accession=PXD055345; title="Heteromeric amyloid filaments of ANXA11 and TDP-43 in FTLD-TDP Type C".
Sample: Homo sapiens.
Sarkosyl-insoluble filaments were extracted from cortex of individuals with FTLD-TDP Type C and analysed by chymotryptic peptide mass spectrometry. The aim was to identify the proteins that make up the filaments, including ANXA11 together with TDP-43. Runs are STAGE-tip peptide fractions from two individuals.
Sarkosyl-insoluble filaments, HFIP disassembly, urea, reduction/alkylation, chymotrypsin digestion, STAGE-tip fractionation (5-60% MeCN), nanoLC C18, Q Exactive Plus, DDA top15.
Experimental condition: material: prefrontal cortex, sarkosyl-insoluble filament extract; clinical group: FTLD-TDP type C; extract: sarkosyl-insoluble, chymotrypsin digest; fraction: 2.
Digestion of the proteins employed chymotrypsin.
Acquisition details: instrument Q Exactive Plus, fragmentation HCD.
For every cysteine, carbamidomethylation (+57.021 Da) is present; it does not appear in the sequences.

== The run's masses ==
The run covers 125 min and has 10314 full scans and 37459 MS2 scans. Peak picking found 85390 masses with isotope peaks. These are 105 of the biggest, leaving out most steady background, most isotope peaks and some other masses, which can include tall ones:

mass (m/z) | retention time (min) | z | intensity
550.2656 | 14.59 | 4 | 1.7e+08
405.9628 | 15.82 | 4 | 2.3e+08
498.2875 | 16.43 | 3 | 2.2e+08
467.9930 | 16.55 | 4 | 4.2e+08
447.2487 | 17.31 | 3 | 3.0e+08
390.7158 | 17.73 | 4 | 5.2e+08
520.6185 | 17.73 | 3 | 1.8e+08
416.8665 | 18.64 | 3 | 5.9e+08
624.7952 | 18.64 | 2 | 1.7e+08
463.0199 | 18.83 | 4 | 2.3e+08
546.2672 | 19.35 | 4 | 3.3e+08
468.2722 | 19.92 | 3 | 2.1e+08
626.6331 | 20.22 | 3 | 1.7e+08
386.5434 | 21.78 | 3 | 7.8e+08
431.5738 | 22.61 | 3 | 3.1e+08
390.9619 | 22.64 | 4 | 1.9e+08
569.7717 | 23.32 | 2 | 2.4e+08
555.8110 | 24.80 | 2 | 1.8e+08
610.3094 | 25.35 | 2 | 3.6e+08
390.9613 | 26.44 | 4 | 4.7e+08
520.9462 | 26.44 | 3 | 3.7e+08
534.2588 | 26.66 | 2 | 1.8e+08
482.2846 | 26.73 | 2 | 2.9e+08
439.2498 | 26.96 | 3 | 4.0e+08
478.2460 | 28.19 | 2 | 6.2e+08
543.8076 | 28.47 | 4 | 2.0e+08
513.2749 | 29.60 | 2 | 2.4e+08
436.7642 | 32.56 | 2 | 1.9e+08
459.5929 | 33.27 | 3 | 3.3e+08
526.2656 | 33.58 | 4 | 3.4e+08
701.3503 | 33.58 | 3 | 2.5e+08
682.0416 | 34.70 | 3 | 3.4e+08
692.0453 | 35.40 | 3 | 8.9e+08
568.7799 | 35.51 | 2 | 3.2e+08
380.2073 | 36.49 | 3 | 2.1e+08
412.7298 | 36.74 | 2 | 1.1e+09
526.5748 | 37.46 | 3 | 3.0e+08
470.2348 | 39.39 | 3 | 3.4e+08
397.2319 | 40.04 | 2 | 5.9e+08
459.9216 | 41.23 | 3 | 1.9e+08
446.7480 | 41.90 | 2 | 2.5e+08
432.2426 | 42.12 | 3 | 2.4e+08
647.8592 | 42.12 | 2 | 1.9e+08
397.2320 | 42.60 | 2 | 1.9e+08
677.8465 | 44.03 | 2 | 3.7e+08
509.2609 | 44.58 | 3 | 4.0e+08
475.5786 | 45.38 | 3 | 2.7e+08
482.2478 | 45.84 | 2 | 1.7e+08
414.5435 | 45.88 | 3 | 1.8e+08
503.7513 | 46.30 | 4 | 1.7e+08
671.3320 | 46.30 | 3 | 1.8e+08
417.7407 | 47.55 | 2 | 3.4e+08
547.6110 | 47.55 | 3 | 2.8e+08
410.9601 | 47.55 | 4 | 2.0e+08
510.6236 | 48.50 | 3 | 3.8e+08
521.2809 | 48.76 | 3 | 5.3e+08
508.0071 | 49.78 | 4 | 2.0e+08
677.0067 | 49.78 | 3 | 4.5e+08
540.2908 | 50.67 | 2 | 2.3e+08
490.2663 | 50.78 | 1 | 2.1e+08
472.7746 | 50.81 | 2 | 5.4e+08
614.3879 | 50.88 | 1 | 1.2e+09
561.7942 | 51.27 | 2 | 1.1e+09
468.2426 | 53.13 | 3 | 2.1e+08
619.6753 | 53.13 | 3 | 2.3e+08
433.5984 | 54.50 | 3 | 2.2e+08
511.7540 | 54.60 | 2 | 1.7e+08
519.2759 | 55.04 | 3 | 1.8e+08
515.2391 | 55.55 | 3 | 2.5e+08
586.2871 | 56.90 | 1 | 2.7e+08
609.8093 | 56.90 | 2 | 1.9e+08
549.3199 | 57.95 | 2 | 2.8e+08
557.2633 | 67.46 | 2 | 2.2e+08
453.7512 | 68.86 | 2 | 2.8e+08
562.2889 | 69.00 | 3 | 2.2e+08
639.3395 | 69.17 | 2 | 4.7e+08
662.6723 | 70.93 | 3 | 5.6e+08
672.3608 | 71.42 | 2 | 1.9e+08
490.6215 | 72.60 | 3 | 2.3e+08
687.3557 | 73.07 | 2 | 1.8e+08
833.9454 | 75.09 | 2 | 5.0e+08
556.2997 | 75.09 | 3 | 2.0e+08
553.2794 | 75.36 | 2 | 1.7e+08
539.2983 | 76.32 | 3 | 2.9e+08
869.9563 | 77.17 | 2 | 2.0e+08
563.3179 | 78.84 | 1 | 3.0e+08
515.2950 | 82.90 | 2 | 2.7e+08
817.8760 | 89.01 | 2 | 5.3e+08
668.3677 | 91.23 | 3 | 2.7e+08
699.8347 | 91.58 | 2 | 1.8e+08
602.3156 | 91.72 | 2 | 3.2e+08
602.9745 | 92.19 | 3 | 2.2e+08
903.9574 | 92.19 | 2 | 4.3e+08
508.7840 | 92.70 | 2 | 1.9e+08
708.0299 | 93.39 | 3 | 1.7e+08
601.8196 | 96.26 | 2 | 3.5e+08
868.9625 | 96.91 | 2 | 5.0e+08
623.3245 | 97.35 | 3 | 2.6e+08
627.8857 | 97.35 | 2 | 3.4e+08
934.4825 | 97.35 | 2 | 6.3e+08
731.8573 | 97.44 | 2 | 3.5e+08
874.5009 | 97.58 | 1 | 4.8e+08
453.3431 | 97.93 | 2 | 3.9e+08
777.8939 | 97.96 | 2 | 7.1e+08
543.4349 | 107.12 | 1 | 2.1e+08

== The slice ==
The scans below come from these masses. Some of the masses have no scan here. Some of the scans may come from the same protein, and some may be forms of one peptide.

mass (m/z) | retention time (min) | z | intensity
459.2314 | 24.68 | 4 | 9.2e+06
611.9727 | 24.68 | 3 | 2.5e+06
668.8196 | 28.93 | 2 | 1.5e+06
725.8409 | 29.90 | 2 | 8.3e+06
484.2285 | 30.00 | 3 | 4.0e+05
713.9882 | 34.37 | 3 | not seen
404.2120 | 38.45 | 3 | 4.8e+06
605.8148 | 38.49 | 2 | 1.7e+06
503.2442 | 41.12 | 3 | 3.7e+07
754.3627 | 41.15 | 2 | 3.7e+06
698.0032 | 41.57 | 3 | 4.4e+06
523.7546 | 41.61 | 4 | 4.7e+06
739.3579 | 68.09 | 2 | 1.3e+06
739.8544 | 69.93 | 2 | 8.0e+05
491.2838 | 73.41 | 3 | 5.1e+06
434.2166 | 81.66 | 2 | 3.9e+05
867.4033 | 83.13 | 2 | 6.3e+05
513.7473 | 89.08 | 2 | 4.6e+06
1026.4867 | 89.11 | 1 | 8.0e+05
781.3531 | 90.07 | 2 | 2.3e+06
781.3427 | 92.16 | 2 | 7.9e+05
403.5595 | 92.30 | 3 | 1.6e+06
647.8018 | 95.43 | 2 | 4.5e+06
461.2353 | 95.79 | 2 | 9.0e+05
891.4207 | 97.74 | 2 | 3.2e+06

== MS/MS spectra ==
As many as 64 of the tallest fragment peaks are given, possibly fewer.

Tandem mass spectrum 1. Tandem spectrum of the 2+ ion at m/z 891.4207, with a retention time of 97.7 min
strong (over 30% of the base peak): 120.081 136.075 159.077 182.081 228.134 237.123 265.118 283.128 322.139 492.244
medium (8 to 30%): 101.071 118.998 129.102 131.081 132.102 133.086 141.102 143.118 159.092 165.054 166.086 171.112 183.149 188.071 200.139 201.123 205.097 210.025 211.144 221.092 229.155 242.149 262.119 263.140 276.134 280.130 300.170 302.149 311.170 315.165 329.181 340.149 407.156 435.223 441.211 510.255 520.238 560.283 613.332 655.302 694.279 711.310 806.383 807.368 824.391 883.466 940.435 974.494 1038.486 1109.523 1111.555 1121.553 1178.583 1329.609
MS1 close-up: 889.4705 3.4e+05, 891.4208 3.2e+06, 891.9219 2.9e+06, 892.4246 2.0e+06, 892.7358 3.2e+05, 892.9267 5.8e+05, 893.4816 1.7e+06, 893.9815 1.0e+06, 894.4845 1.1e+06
Marked peaks: 182.081 = y1; 136.075 = imm Y; 322.139 = b3; 120.081 = imm F; 159.077 = int. GT; 283.128 = y2; 237.123 = a2; 492.244 = y5-H2O; 265.118 = b2; 228.134 = int. NI; 329.181 = int. GIGT; 340.149 = y3; 131.081 = int. GT-CO; 824.391 = b7; 205.097 = int. GF; 807.368 = b7-NH3; 407.156 = int. DAYG; 171.112 = int. GI; 435.223 = y4-H2O; 694.279 = b6-NH3; 143.118 = int. GI-CO; 1109.523 = b10; 510.255 = y5; 806.383 = b7-H2O; 1329.609 = b12; 655.302 = y6-H2O; 1038.486 = b9; 940.435 = y9-H2O; 200.139 = int. NI-CO; 101.071 = imm Q; 711.310 = b6; 221.092 = int. YG; 276.134 = int. FQ
Match: TYGFQNIVDAYGIGTY (prob. 0.99)
Source protein: V-type proton ATPase 116 kDa subunit a 1 (ATP6V0A1, Q93050)

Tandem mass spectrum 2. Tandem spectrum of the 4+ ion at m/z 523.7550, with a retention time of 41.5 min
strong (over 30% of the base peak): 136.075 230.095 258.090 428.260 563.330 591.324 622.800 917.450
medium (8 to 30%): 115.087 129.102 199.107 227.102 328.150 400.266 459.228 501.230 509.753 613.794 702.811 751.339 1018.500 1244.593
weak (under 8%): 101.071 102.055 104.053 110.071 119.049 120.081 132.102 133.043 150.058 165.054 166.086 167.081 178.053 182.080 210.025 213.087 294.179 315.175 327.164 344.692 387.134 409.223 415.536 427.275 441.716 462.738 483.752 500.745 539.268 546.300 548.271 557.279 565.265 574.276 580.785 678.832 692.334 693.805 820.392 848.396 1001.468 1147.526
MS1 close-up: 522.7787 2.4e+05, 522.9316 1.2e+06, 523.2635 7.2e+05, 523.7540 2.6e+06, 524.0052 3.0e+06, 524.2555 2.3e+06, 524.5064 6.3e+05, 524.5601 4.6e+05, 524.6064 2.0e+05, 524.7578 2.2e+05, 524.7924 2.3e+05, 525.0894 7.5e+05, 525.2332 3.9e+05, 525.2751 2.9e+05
Marked peaks: 591.324 = b5; 136.075 = imm Y; 622.800 = y10++; 428.260 = b4; 230.095 = int. PC-CO; 258.090 = int. PC; 563.330 = a5; 917.450 = y7; 227.102 = int. PE; 400.266 = a4; 1244.593 = y10; 509.753 = y8++; 501.230 = y12+++; 328.150 = int. PET; 1018.500 = y8; 199.107 = int. TP; 459.228 = y7++; 751.339 = y12++; 613.794 = y10-H2O++; 702.811 = y11++; 500.745 = y8-H2O++; 574.276 = y9++; 820.392 = y6; 315.175 = b3; 415.536 = y10+++; 133.043 = imm C(cam); 104.053 = imm M; 387.134 = int. CPE; 692.334 = y5; 693.805 = y11-H2O++; 102.055 = imm E; 150.058 = y1; 101.071 = imm Q; 327.164 = int. TPQ; 344.692 = b6++; 565.265 = y9-H2O++; 1001.468 = y8-NH3
Match: RASLYPCPETPQERKEM (prob. 0.99)
Source protein: V-type proton ATPase 116 kDa subunit a 1 (ATP6V0A1, Q93050)

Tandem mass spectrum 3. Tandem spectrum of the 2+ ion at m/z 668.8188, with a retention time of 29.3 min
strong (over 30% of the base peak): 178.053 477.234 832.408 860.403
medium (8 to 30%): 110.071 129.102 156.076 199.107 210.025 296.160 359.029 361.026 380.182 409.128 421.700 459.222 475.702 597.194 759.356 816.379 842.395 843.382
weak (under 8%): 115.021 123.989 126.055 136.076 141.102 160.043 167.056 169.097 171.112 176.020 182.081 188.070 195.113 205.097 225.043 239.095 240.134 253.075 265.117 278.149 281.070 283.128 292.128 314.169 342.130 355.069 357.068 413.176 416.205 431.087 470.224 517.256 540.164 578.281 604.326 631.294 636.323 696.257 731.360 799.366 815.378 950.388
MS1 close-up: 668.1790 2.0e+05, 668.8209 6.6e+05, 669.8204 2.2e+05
Marked peaks: 477.234 = y4; 860.403 = b7; 832.408 = a7; 380.182 = y3; 296.160 = int. TPP; 842.395 = b7-H2O; 759.356 = b6; 459.222 = y4-H2O; 199.107 = int. TP; 421.700 = b7-H2O++; 843.382 = b7-NH3; 631.294 = b5; 731.360 = a6; 283.128 = y2; 278.149 = int. TPP-H2O; 136.076 = imm Y; 171.112 = int. TP-CO; 182.081 = y1; 517.256 = b4; 195.113 = int. PP; 578.281 = y5; 265.117 = y2-H2O; 416.205 = b3; 470.224 = b8-H2O++
Match: RMQTNQTPPTY (prob. 0.99)
Source protein: V-type proton ATPase 116 kDa subunit a 1 (ATP6V0A1, Q93050)

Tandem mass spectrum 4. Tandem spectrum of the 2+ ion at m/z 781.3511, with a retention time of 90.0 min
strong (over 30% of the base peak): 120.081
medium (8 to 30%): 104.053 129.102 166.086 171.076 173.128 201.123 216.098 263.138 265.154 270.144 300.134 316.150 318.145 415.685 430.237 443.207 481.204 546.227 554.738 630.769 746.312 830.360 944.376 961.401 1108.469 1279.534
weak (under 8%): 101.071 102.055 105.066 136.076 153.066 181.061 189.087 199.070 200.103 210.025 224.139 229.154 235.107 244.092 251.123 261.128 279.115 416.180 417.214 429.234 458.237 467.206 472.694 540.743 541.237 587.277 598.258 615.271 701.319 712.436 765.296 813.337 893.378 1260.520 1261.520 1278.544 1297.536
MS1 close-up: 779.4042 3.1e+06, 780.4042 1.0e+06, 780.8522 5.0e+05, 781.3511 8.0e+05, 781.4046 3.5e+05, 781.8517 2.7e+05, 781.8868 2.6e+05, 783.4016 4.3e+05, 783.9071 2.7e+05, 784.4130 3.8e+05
Marked peaks: 120.081 = imm F; 961.401 = b8; 265.154 = y2; 104.053 = imm M; 166.086 = y1; 216.098 = b2; 201.123 = int. TV; 173.128 = int. TV-CO; 830.360 = b7; 481.204 = b8++; 415.685 = b7++; 1108.469 = b9; 171.076 = int. ST-H2O; 554.738 = b9++; 430.237 = a4; 546.227 = b9-NH3++; 944.376 = b8-NH3; 587.277 = b5; 472.694 = b8-NH3++; 1278.544 = b11-H2O; 244.092 = int. NE; 102.055 = imm E; 813.337 = b7-NH3; 279.115 = int. MF; 251.123 = int. MF-CO; 101.071 = imm Q; 701.319 = b6; 458.237 = b4; 199.070 = b2-NH3; 235.107 = int. FS; 189.087 = int. ST; 598.258 = b10++
Match: SQKNENEMFSTVF selected as M+1 (prob. 0.99)
Source protein: V-type proton ATPase 116 kDa subunit a 1 (ATP6V0A1, Q93050)

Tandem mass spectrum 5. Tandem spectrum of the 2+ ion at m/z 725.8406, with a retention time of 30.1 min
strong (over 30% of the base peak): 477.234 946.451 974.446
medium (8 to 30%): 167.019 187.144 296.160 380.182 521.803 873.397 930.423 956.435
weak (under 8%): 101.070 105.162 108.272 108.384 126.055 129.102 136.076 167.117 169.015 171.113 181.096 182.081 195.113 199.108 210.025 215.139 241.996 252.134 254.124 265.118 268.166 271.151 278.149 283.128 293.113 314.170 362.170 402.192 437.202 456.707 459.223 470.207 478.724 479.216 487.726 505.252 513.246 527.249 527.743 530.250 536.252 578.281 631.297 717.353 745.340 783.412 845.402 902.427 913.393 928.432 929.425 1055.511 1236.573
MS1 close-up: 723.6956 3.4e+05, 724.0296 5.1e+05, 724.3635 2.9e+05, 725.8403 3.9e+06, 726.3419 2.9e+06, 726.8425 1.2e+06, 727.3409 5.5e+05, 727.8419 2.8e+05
Relative to scan 3, the neutral mass is about 114.04 Da heavier. Shared peaks include scan 3's y1, y2, y3, y4 and y5. Shifted by that mass: that scan's b3 to 530.250 (b4 here), b4 to 631.297 (b5 here), b5 to 745.340 (b6 here), b6 to 873.397 (b7 here), b7 to 974.446 (b8 here).
Marked peaks: 477.234 = y4; 974.446 = b8; 946.451 = a8; 380.182 = y3; 956.435 = b8-H2O; 296.160 = int. TPP; 873.397 = b7; 199.108 = int. TP; 459.223 = y4-H2O; 283.128 = y2; 530.250 = b4; 745.340 = b6; 478.724 = b8-H2O++; 845.402 = a7; 487.726 = b8++; 195.113 = int. PP; 479.216 = b8-NH3++; 182.081 = y1; 278.149 = int. TPP-H2O; 171.113 = int. TP-CO; 265.118 = y2-H2O; 271.151 = b2; 578.281 = y5; 631.297 = b5; 362.170 = y3-H2O; 527.249 = b9-H2O++; 136.076 = imm Y; 254.124 = b2-NH3; 402.192 = b3; 437.202 = b7++; 167.117 = int. PP-CO; 536.252 = b9++; 527.743 = b9-NH3++; 181.096 = int. TP-H2O; 101.070 = imm Q
Match: NRMQTNQTPPTY (prob. 0.99)
Source protein: V-type proton ATPase 116 kDa subunit a 1 (ATP6V0A1, Q93050)

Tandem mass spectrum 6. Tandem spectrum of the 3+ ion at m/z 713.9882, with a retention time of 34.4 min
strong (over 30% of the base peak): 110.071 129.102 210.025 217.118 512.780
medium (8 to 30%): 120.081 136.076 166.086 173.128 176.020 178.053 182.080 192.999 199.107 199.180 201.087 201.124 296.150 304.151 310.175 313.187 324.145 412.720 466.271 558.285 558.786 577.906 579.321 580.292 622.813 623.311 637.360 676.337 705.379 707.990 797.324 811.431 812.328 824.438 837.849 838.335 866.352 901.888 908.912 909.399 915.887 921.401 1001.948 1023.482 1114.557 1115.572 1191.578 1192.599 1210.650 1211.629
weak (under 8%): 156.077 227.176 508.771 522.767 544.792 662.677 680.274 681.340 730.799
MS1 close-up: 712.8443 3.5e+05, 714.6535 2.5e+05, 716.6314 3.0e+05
Marked peaks: 110.071 = imm H; 324.145 = b2; 310.175 = y2; 296.150 = a2; 866.352 = b16++; 908.912 = y17++; 1001.948 = y18++; 915.887 = b17++; 707.990 = p-H2O+++; 837.849 = b15++; 1191.578 = y11; 466.271 = y4; 182.080 = y1; 812.328 = b7; 136.076 = imm Y; 730.799 = b13++; 680.274 = b12++
Match: HWGSTNEHGSEHTVDGVKY (prob. 0.99)
Source protein: Carbonic anhydrase 1 (CA1, P00915)

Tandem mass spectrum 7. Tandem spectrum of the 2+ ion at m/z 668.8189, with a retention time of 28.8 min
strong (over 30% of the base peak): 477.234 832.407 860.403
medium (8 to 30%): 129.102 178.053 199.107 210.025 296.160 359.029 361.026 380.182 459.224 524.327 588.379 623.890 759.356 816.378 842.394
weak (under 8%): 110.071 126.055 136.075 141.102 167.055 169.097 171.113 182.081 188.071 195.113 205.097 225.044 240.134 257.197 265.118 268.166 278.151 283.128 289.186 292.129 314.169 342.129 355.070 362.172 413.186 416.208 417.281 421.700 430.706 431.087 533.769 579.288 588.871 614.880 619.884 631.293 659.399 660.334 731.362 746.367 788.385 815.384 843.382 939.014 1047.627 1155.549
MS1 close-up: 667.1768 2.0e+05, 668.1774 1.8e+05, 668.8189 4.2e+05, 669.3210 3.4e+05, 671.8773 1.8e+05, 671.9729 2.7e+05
The same precursor as scan 3. Recurring here: that scan's b3, b5, b6, b7, y1, y2, y3 and y4.
Marked peaks: 477.234 = y4; 860.403 = b7; 832.407 = a7; 380.182 = y3; 759.356 = b6; 842.394 = b7-H2O; 296.160 = int. TPP; 459.224 = y4-H2O; 199.107 = int. TP; 421.700 = b7-H2O++; 136.075 = imm Y; 182.081 = y1; 843.382 = b7-NH3; 283.128 = y2; 265.118 = y2-H2O; 195.113 = int. PP; 430.706 = b7++; 631.293 = b5; 278.151 = int. TPP-H2O; 731.362 = a6; 171.113 = int. TP-CO; 416.208 = b3; 1155.549 = b10; 362.172 = y3-H2O
Match: RMQTNQTPPTY (prob. 0.99)
Source protein: V-type proton ATPase 116 kDa subunit a 1 (ATP6V0A1, Q93050)

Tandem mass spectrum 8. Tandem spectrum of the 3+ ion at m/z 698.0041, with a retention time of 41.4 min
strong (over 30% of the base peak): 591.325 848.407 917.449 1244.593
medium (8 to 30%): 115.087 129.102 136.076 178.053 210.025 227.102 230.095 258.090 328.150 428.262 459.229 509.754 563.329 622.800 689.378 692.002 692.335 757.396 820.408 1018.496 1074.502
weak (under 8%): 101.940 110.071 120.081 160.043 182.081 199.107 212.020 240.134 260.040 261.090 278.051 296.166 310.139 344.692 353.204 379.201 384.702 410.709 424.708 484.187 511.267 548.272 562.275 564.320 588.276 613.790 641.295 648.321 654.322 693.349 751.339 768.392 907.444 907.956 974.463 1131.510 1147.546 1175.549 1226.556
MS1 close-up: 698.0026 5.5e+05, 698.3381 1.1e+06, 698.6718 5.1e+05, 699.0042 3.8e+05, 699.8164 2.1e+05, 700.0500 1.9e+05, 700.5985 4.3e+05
The same neutral mass as scan 2, in a different charge state and at about the same time. Shared peaks include scan 2's y5, y7, y7++, y8, y8++, y10, y10++ and y12++.
Marked peaks: 591.325 = b5; 917.449 = y7; 848.407 = b7; 1244.593 = y10; 459.229 = y7++; 622.800 = y10++; 1018.496 = y8; 227.102 = int. PE; 230.095 = int. PC-CO; 258.090 = int. PC; 428.262 = b4; 820.408 = a7; 136.076 = imm Y; 692.335 = y5; 1074.502 = b9; 509.754 = y8++; 328.150 = int. PET; 563.329 = a5; 692.002 = p-H2O+++; 1147.546 = y9; 199.107 = int. TP; 344.692 = b6++; 751.339 = y12++; 1175.549 = b10; 424.708 = b7++; 484.187 = int. PCPE; 613.790 = y10-H2O++; 588.276 = b10++; 310.139 = int. PET-H2O; 296.166 = b5++; 261.090 = y2-H2O
Match: RASLYPCPETPQERKEM (prob. 0.99)
Source protein: V-type proton ATPase 116 kDa subunit a 1 (ATP6V0A1, Q93050)

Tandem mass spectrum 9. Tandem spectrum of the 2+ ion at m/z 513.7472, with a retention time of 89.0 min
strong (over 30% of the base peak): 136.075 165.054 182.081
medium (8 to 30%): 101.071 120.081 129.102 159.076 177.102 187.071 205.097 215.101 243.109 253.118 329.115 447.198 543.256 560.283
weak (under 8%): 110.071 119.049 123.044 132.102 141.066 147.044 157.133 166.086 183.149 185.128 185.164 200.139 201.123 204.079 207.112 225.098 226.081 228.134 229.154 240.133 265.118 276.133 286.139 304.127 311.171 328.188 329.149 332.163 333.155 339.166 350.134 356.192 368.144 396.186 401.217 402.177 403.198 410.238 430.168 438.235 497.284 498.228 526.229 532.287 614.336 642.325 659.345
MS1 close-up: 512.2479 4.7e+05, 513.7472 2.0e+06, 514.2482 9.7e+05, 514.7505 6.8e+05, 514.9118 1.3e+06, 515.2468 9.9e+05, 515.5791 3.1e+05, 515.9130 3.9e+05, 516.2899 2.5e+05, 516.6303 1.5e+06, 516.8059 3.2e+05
Marked peaks: 182.081 = y1; 136.075 = imm Y; 120.081 = imm F; 253.118 = y2; 177.102 = a2; 187.071 = int. DA; 560.283 = b5; 215.101 = int. VD; 159.076 = int. DA-CO; 101.071 = imm Q; 243.109 = int. QN; 543.256 = b5-NH3; 205.097 = b2; 447.198 = b4; 228.134 = int. NI; 286.139 = int. VDA; 200.139 = int. NI-CO; 333.155 = b3; 356.192 = int. QNI; 532.287 = a5; 276.133 = int. FQ; 642.325 = b6-NH3; 430.168 = b4-NH3; 368.144 = y3; 328.188 = int. IVD; 350.134 = y3-H2O; 659.345 = b6
Match: GFQNIVDAY (prob. 0.99)
Source protein: V-type proton ATPase 116 kDa subunit a 1 (ATP6V0A1, Q93050) (or a close relative)

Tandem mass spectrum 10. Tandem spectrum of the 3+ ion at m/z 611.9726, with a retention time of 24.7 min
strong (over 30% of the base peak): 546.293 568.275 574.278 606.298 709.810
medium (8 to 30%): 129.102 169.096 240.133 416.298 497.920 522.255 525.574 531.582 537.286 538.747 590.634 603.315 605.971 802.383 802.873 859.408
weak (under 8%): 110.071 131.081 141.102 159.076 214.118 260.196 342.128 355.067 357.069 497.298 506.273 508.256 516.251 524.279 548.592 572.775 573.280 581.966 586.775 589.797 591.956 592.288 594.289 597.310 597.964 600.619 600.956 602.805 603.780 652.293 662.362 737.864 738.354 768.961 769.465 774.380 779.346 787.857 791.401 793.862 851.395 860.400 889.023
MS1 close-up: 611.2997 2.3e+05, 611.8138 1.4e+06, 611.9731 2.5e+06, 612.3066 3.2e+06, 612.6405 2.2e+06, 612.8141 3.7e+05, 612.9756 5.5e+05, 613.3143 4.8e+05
Marked peaks: 606.298 = p-NH3+++; 709.810 = b11++; 497.920 = y11+++; 859.408 = y13-NH3++; 605.971 = p-H2O+++; 416.298 = y3; 802.383 = y12-NH3++; 522.255 = b8++; 779.346 = b12-NH3++; 214.118 = b2; 662.362 = y5; 791.401 = y6; 586.775 = b9++; 737.864 = y11-NH3++; 260.196 = y2; 652.293 = b10++; 787.857 = b12++; 774.380 = y6-NH3
Match: VNEVRRCEEMDRKL (prob. 0.90)
Source protein: V-type proton ATPase 116 kDa subunit a 1 (ATP6V0A1, Q93050)

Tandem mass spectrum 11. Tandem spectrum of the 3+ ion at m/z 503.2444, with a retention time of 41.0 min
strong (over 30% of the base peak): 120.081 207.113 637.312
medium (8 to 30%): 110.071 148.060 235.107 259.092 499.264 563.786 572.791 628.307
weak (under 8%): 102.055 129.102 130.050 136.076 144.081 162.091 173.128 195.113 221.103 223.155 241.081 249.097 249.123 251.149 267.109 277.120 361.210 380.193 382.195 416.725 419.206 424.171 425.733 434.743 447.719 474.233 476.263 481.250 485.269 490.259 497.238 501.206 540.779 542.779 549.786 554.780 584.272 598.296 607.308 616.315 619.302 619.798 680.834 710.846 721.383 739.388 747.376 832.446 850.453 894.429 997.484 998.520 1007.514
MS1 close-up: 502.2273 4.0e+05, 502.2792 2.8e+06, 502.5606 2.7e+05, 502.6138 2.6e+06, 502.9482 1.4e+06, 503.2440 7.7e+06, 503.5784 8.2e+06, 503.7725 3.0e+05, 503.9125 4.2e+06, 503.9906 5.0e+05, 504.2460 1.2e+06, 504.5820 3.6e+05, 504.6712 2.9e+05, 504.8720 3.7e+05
Marked peaks: 207.113 = a2; 120.081 = imm F; 637.312 = y10++; 572.791 = y9++; 563.786 = y9-H2O++; 628.307 = y10-H2O++; 148.060 = y1; 235.107 = b2; 259.092 = y2-H2O; 110.071 = imm H; 249.123 = int. FE-CO; 474.233 = y11+++; 102.055 = imm E; 277.120 = int. FE; 267.109 = int. EH; 130.050 = y1-H2O; 249.097 = int. EH-H2O; 710.846 = y11++; 1007.514 = y8; 447.719 = y7++; 607.308 = b10-H2O++; 894.429 = y7; 501.206 = b4; 497.238 = p-H2O+++; 616.315 = b10++; 680.834 = b11++; 542.779 = b9++; 424.171 = y3; 223.155 = int. HI-CO; 382.195 = y9+++; 380.193 = int. EHI; 251.149 = int. HI
Match: SFEHIREGKFEE (prob. 0.99)
Source protein: V-type proton ATPase 116 kDa subunit a 1 (ATP6V0A1, Q93050)

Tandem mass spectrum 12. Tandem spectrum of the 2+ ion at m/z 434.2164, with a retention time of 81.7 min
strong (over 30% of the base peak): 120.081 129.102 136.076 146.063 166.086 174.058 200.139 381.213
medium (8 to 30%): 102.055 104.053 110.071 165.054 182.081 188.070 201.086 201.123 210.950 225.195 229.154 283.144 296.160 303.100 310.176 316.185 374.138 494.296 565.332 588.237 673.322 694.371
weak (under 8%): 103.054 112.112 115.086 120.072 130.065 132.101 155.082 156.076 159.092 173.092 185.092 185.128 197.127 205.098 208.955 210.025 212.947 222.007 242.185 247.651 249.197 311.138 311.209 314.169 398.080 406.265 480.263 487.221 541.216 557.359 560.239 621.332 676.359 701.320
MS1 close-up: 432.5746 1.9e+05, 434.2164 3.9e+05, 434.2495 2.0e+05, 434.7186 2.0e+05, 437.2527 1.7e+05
Marked peaks: 146.063 = a1; 136.076 = imm Y; 174.058 = b1; 381.213 = y3; 303.100 = b2; 104.053 = imm M; 310.176 = y2; 102.055 = imm E; 374.138 = b3; 182.081 = y1; 694.371 = y6; 296.160 = int. EAI-H2O; 494.296 = y4; 565.332 = y5; 314.169 = int. EAI; 247.651 = y4++; 487.221 = b4; 676.359 = y6-H2O
Match: [Acetyl]-MEAIAKY (prob. 0.99)
Source protein: Growth factor receptor-bound protein 2 (GRB2, P62993)

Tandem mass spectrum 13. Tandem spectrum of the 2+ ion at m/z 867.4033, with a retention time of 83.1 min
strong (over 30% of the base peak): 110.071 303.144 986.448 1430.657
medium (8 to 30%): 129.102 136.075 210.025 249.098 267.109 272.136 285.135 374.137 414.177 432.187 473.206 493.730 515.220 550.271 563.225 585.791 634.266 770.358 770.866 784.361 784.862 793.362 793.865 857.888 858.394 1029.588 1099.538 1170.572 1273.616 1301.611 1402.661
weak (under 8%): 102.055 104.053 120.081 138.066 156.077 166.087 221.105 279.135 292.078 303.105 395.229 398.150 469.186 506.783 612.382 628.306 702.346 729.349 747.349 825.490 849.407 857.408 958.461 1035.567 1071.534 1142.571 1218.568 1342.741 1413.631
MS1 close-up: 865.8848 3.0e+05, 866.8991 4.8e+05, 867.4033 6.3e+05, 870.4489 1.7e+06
Marked peaks: -
Match: not identified

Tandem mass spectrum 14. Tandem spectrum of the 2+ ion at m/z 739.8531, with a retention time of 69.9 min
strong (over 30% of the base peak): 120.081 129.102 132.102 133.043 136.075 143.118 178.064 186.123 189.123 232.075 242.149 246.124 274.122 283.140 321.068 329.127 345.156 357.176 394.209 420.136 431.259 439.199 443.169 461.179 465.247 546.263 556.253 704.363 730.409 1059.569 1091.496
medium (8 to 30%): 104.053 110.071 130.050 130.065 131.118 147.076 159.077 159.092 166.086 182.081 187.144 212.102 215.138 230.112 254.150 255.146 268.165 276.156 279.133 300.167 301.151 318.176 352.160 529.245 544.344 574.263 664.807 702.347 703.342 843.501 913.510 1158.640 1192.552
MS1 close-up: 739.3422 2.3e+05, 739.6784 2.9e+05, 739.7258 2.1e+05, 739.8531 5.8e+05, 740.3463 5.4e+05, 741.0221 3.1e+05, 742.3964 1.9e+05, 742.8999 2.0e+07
Marked peaks: 321.068 = b2; 730.409 = y7; 431.259 = y4; 1059.569 = y10; 420.136 = b3; 133.043 = a1; 147.076 = y1; 1158.640 = y11; 544.344 = y5; 130.050 = y1-NH3
Match: CCVSELGELGKVQ (prob. 0.99)
Source protein: V-type proton ATPase 116 kDa subunit a 1 (ATP6V0A1, Q93050)

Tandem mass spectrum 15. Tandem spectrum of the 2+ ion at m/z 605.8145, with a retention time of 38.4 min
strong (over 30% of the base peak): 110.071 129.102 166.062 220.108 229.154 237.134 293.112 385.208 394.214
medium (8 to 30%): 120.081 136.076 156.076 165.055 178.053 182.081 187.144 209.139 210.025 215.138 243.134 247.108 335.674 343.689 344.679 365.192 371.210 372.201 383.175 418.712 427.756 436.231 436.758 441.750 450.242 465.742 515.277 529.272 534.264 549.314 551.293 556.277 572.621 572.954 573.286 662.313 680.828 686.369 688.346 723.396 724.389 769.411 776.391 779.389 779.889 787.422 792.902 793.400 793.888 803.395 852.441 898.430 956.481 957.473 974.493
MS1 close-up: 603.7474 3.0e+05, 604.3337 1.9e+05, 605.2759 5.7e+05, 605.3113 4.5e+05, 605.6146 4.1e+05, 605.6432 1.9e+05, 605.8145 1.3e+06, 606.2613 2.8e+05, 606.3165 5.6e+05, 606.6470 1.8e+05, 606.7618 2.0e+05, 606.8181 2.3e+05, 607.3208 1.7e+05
Marked peaks: 237.134 = b2; 110.071 = imm H; 394.214 = b7++; 293.112 = y2-H2O; 385.208 = b7-H2O++; 343.689 = b6++; 136.076 = imm Y; 182.081 = y1; 515.277 = b9++; 209.139 = a2; 187.144 = int. TI-CO; 549.314 = b5; 365.192 = b3; 957.473 = y8-NH3; 215.138 = int. TI; 662.313 = y5; 556.277 = y9++; 243.134 = int. IE; 956.481 = y8-H2O; 436.231 = b4; 787.422 = b7; 686.369 = b6; 769.411 = b7-H2O; 441.750 = b8-H2O++; 974.493 = y8; 450.242 = int. HQAI
Match: VHQAIHTIEY (prob. 0.99)
Source protein: V-type proton ATPase 116 kDa subunit a 1 (ATP6V0A1, Q93050) (or a close relative)

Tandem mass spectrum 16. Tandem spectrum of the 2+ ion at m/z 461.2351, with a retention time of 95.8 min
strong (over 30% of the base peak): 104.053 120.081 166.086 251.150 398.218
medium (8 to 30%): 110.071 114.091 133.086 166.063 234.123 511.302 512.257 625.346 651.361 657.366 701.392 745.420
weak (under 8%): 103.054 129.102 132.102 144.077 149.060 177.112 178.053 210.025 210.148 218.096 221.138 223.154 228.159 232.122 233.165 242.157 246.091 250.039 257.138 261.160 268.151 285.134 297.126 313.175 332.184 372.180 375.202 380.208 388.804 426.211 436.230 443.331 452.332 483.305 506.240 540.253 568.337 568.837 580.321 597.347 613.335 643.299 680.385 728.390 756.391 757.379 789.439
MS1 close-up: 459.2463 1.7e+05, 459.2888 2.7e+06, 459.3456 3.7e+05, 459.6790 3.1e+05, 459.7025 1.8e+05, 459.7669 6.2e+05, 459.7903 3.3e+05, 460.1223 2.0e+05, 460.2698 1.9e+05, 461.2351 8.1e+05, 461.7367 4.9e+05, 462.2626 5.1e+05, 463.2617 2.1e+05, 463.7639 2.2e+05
Marked peaks: 120.081 = imm F; 166.086 = y1; 398.218 = b3; 251.150 = b2; 104.053 = imm M; 625.346 = b5; 110.071 = imm H; 511.302 = b4; 512.257 = int. HFIN; 285.134 = int. HF; 756.391 = b6; 375.202 = int. FIN; 297.126 = y2; 597.347 = a5; 261.160 = int. FI; 233.165 = int. FI-CO; 380.208 = b3-H2O; 728.390 = a6; 223.154 = a2; 506.240 = y4-H2O; 257.138 = int. HF-CO; 483.305 = a4; 246.091 = int. NM; 218.096 = int. NM-CO; 313.175 = b5++
Match: IHFINMF (prob. 0.99)
Source protein: V-type proton ATPase 116 kDa subunit a 1 (ATP6V0A1, Q93050) (or a close relative)

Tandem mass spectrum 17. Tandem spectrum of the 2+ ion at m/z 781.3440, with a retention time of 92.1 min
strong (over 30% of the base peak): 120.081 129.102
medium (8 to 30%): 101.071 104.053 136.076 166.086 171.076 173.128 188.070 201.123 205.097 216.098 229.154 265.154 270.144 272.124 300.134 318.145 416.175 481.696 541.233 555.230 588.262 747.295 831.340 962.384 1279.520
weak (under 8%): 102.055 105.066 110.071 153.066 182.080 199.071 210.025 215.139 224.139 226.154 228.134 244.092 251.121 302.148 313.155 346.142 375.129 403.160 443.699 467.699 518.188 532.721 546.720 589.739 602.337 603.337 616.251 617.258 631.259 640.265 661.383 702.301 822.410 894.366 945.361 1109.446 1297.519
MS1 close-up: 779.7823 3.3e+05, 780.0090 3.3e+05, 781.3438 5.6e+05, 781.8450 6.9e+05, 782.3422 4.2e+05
Marked peaks: 120.081 = imm F; 166.086 = y1; 962.384 = b8; 104.053 = imm M; 265.154 = y2; 216.098 = b2; 831.340 = b7; 173.128 = int. TV-CO; 201.123 = int. TV; 101.071 = imm Q; 555.230 = b9++; 481.696 = b8++; 1279.520 = b11-H2O; 588.262 = b5; 416.175 = b7++; 1109.446 = b9; 945.361 = b8-NH3; 244.092 = int. EN; 199.071 = b2-NH3; 102.055 = imm E; 640.265 = b11-H2O++; 375.129 = int. NEM; 1297.519 = b11; 702.301 = b6; 546.720 = b9-NH3++; 589.739 = b10-H2O++
Match: SQKN[Deamidated]ENEMFSTVF (prob. 0.90); alternatively SQKNEN[Deamidated]EMFSTVF (prob. 0.05)
Source protein: V-type proton ATPase 116 kDa subunit a 1 (ATP6V0A1, Q93050)

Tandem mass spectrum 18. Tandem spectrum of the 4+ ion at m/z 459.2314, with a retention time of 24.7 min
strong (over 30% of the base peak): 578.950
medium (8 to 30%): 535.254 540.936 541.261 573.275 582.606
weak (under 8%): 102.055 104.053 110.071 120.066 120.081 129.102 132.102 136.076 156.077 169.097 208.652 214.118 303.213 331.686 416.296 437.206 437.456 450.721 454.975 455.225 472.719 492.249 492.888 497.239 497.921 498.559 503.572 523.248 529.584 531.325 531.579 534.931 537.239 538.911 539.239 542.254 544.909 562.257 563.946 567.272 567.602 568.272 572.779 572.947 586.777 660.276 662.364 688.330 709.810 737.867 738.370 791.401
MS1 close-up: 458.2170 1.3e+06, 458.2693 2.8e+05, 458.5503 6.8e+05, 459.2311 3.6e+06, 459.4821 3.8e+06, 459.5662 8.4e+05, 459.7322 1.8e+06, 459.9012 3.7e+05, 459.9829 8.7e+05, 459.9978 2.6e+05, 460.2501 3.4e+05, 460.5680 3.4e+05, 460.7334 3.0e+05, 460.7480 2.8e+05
Same neutral mass as scan 10, at another charge and at about the same time. Recurring here: that scan's b2, b9++, b11++, y3, y5, y6 and y11+++.
Marked peaks: 578.950 = y13+++; 540.936 = y12+++; 497.921 = y11+++; 208.652 = y3++; 568.272 = b13+++; 709.810 = b11++; 454.975 = p-NH3++++; 586.777 = b9++; 455.225 = p-NH3++++ isotope; 531.325 = y4; 416.296 = y3; 132.102 = y1; 662.364 = y5; 104.053 = imm M; 102.055 = imm E; 331.686 = y5++; 738.370 = y11-NH3++ isotope; 737.867 = y11-NH3++; 214.118 = b2; 791.401 = y6; 688.330 = y10-NH3++
Match: VNEVRRCEEMDRKL (prob. 0.99)
Source protein: V-type proton ATPase 116 kDa subunit a 1 (ATP6V0A1, Q93050)

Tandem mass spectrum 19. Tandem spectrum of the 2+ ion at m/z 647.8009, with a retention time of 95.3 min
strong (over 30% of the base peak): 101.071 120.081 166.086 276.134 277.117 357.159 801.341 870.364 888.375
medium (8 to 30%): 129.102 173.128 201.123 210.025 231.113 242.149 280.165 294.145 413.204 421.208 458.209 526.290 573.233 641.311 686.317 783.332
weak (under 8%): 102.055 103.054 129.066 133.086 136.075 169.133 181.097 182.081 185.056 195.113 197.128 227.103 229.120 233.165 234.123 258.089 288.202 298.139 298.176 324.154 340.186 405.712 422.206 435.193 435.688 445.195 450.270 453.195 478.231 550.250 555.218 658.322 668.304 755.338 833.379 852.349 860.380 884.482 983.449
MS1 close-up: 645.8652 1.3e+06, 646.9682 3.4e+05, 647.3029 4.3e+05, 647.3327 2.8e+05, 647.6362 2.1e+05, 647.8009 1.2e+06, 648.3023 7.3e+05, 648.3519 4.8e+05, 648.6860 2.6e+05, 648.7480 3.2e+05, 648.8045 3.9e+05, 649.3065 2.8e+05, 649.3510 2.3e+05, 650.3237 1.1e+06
Marked peaks: 120.081 = imm F; 276.134 = y2-H2O; 166.086 = y1; 277.117 = y2-NH3; 870.364 = b8-H2O; 888.375 = b8; 357.159 = b3; 801.341 = b7; 101.071 = imm Q; 294.145 = y2; 573.233 = b5; 686.317 = b6; 641.311 = int. PVTDLD; 413.204 = int. PVTD; 280.165 = int. PVT-H2O; 173.128 = int. VT-CO; 242.149 = int. IQ; 458.209 = b4; 783.332 = b7-H2O; 201.123 = int. VT; 526.290 = int. PVTDL; 983.449 = b9-H2O; 197.128 = int. PV; 445.195 = int. TDLD; 169.133 = int. PV-CO; 658.322 = a6; 555.218 = b5-H2O; 298.176 = int. PVT; 860.380 = a8; 668.304 = b6-H2O; 258.089 = b2; 229.120 = int. DL
Match: CPVTDLDSIQF (prob. 0.99)
Source protein: V-type proton ATPase 116 kDa subunit a 1 (ATP6V0A1, Q93050)

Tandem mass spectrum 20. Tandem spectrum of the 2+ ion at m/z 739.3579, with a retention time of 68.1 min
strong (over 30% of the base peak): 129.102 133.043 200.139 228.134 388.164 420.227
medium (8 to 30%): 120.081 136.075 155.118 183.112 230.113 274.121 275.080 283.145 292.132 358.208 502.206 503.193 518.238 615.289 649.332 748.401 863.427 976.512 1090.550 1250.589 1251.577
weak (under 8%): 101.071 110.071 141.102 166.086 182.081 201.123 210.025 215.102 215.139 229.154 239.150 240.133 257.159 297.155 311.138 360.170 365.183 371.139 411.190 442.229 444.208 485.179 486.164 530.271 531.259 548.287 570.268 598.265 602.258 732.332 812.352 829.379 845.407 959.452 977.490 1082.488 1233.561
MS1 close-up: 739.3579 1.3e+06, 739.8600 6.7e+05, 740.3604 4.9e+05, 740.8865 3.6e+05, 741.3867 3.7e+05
Marked peaks: 200.139 = a2; 133.043 = imm C(cam); 420.227 = y3; 388.164 = b3; 228.134 = b2; 863.427 = y7; 649.332 = y5; 292.132 = y2; 1250.589 = y10; 275.080 = int. CN; 230.113 = int. TQ; 183.112 = int. VT-H2O; 503.193 = int. CNID; 1090.550 = y9; 615.289 = b5; 502.206 = b4; 748.401 = y6; 358.208 = int. TQK; 274.121 = y2-H2O; 976.512 = y8; 518.238 = int. TQKC; 548.287 = y4; 485.179 = b4-NH3; 1233.561 = y10-NH3; 257.159 = int. QK; 531.259 = y4-NH3; 598.265 = b5-NH3; 371.139 = b3-NH3; 812.352 = b7-NH3; 829.379 = b7; 360.170 = a3; 530.271 = y4-H2O; 101.071 = imm Q; 201.123 = int. VT; 442.229 = int. NIDV; 215.102 = int. DV; 444.208 = int. DVTQ
Match: NLCNIDVTQKCL (prob. 0.99)
Source protein: V-type proton ATPase 116 kDa subunit a 1 (ATP6V0A1, Q93050)

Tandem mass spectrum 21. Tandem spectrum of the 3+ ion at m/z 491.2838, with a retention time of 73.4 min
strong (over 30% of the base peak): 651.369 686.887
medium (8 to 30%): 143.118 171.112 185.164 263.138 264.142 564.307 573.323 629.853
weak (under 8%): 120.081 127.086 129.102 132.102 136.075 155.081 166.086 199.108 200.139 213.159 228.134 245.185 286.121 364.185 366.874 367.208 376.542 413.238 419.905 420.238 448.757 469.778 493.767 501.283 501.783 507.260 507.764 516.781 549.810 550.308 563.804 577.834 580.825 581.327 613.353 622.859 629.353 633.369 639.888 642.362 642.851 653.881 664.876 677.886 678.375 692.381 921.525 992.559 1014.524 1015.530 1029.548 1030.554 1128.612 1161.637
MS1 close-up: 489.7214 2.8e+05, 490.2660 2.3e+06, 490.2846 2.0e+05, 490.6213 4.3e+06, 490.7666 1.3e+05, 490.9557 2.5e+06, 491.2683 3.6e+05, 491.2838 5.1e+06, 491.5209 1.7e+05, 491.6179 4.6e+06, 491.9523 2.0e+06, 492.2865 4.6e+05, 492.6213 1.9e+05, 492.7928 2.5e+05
Marked peaks: 686.887 = y12++; 651.369 = y11++; 143.118 = a2; 185.164 = int. VI-CO; 171.112 = b2; 573.323 = y9++; 420.238 = b8++; 364.185 = y3; 213.159 = int. VI; 228.134 = b3; 120.081 = imm F; 622.859 = y10++; 1015.530 = y8-NH3; 166.086 = y1; 200.139 = a3; 199.108 = int. PT; 678.375 = y12-NH3++; 642.362 = y11-H2O++; 642.851 = y11-NH3++; 633.369 = y5; 516.781 = y8++; 677.886 = y12-H2O++; 1128.612 = y9-NH3; 653.881 = b12++
Match: VAGVINRERIPTF (prob. 0.99)
Source protein: V-type proton ATPase 116 kDa subunit a 1 (ATP6V0A1, Q93050)

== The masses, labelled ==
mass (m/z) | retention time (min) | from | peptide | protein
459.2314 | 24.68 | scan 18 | VNEVRRCEEMDRKL | ATP6V0A1
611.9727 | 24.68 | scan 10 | VNEVRRCEEMDRKL | ATP6V0A1
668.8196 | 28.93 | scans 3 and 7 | RMQTNQTPPTY | ATP6V0A1
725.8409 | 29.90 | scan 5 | NRMQTNQTPPTY | ATP6V0A1
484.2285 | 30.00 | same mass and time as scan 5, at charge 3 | NRMQTNQTPPTY | ATP6V0A1
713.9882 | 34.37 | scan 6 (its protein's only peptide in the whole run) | HWGSTNEHGSEHTVDGVKY | CA1 (rests on one peptide)
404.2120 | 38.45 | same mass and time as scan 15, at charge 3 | VHQAIHTIEY | ATP6V0A1 (or a close relative)
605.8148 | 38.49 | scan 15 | VHQAIHTIEY | ATP6V0A1 (or a close relative)
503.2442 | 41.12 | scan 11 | SFEHIREGKFEE | ATP6V0A1
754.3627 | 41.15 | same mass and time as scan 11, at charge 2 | SFEHIREGKFEE | ATP6V0A1
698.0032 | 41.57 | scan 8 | RASLYPCPETPQERKEM | ATP6V0A1
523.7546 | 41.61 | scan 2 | RASLYPCPETPQERKEM | ATP6V0A1
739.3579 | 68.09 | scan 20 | NLCNIDVTQKCL | ATP6V0A1
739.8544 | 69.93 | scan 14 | CCVSELGELGKVQ | ATP6V0A1
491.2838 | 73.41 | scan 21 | VAGVINRERIPTF | ATP6V0A1
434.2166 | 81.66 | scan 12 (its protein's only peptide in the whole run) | [Acetyl]-MEAIAKY | GRB2 (rests on one peptide)
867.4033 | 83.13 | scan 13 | no label | -
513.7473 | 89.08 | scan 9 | GFQNIVDAY | ATP6V0A1 (or a close relative)
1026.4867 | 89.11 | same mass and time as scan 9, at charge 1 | GFQNIVDAY | ATP6V0A1 (or a close relative)
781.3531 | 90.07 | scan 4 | SQKNENEMFSTVF selected as M+1 | ATP6V0A1
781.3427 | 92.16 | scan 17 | SQKN[Deamidated]ENEMFSTVF (site uncertain) | ATP6V0A1
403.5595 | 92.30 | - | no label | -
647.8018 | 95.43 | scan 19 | CPVTDLDSIQF | ATP6V0A1
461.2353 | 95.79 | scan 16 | IHFINMF | ATP6V0A1 (or a close relative)
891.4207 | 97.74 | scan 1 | TYGFQNIVDAYGIGTY | ATP6V0A1

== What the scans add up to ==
- Scans 1, 2, 3, 4, 5, 7, 8, 9, 10, 11, 14, 15, 16, 17, 18, 19, 20 and 21: 14 peptides of V-type proton ATPase 116 kDa subunit a 1 (ATP6V0A1, Q93050). These scans cover residues 24-36, 52-65, 171-183, 241-257, 308-319, 325-335, 353-364, 371-386, 432-444, 610-616, 718-727 and 826-837 of its 837 residues. 3 of the peptides could also come from a close relative.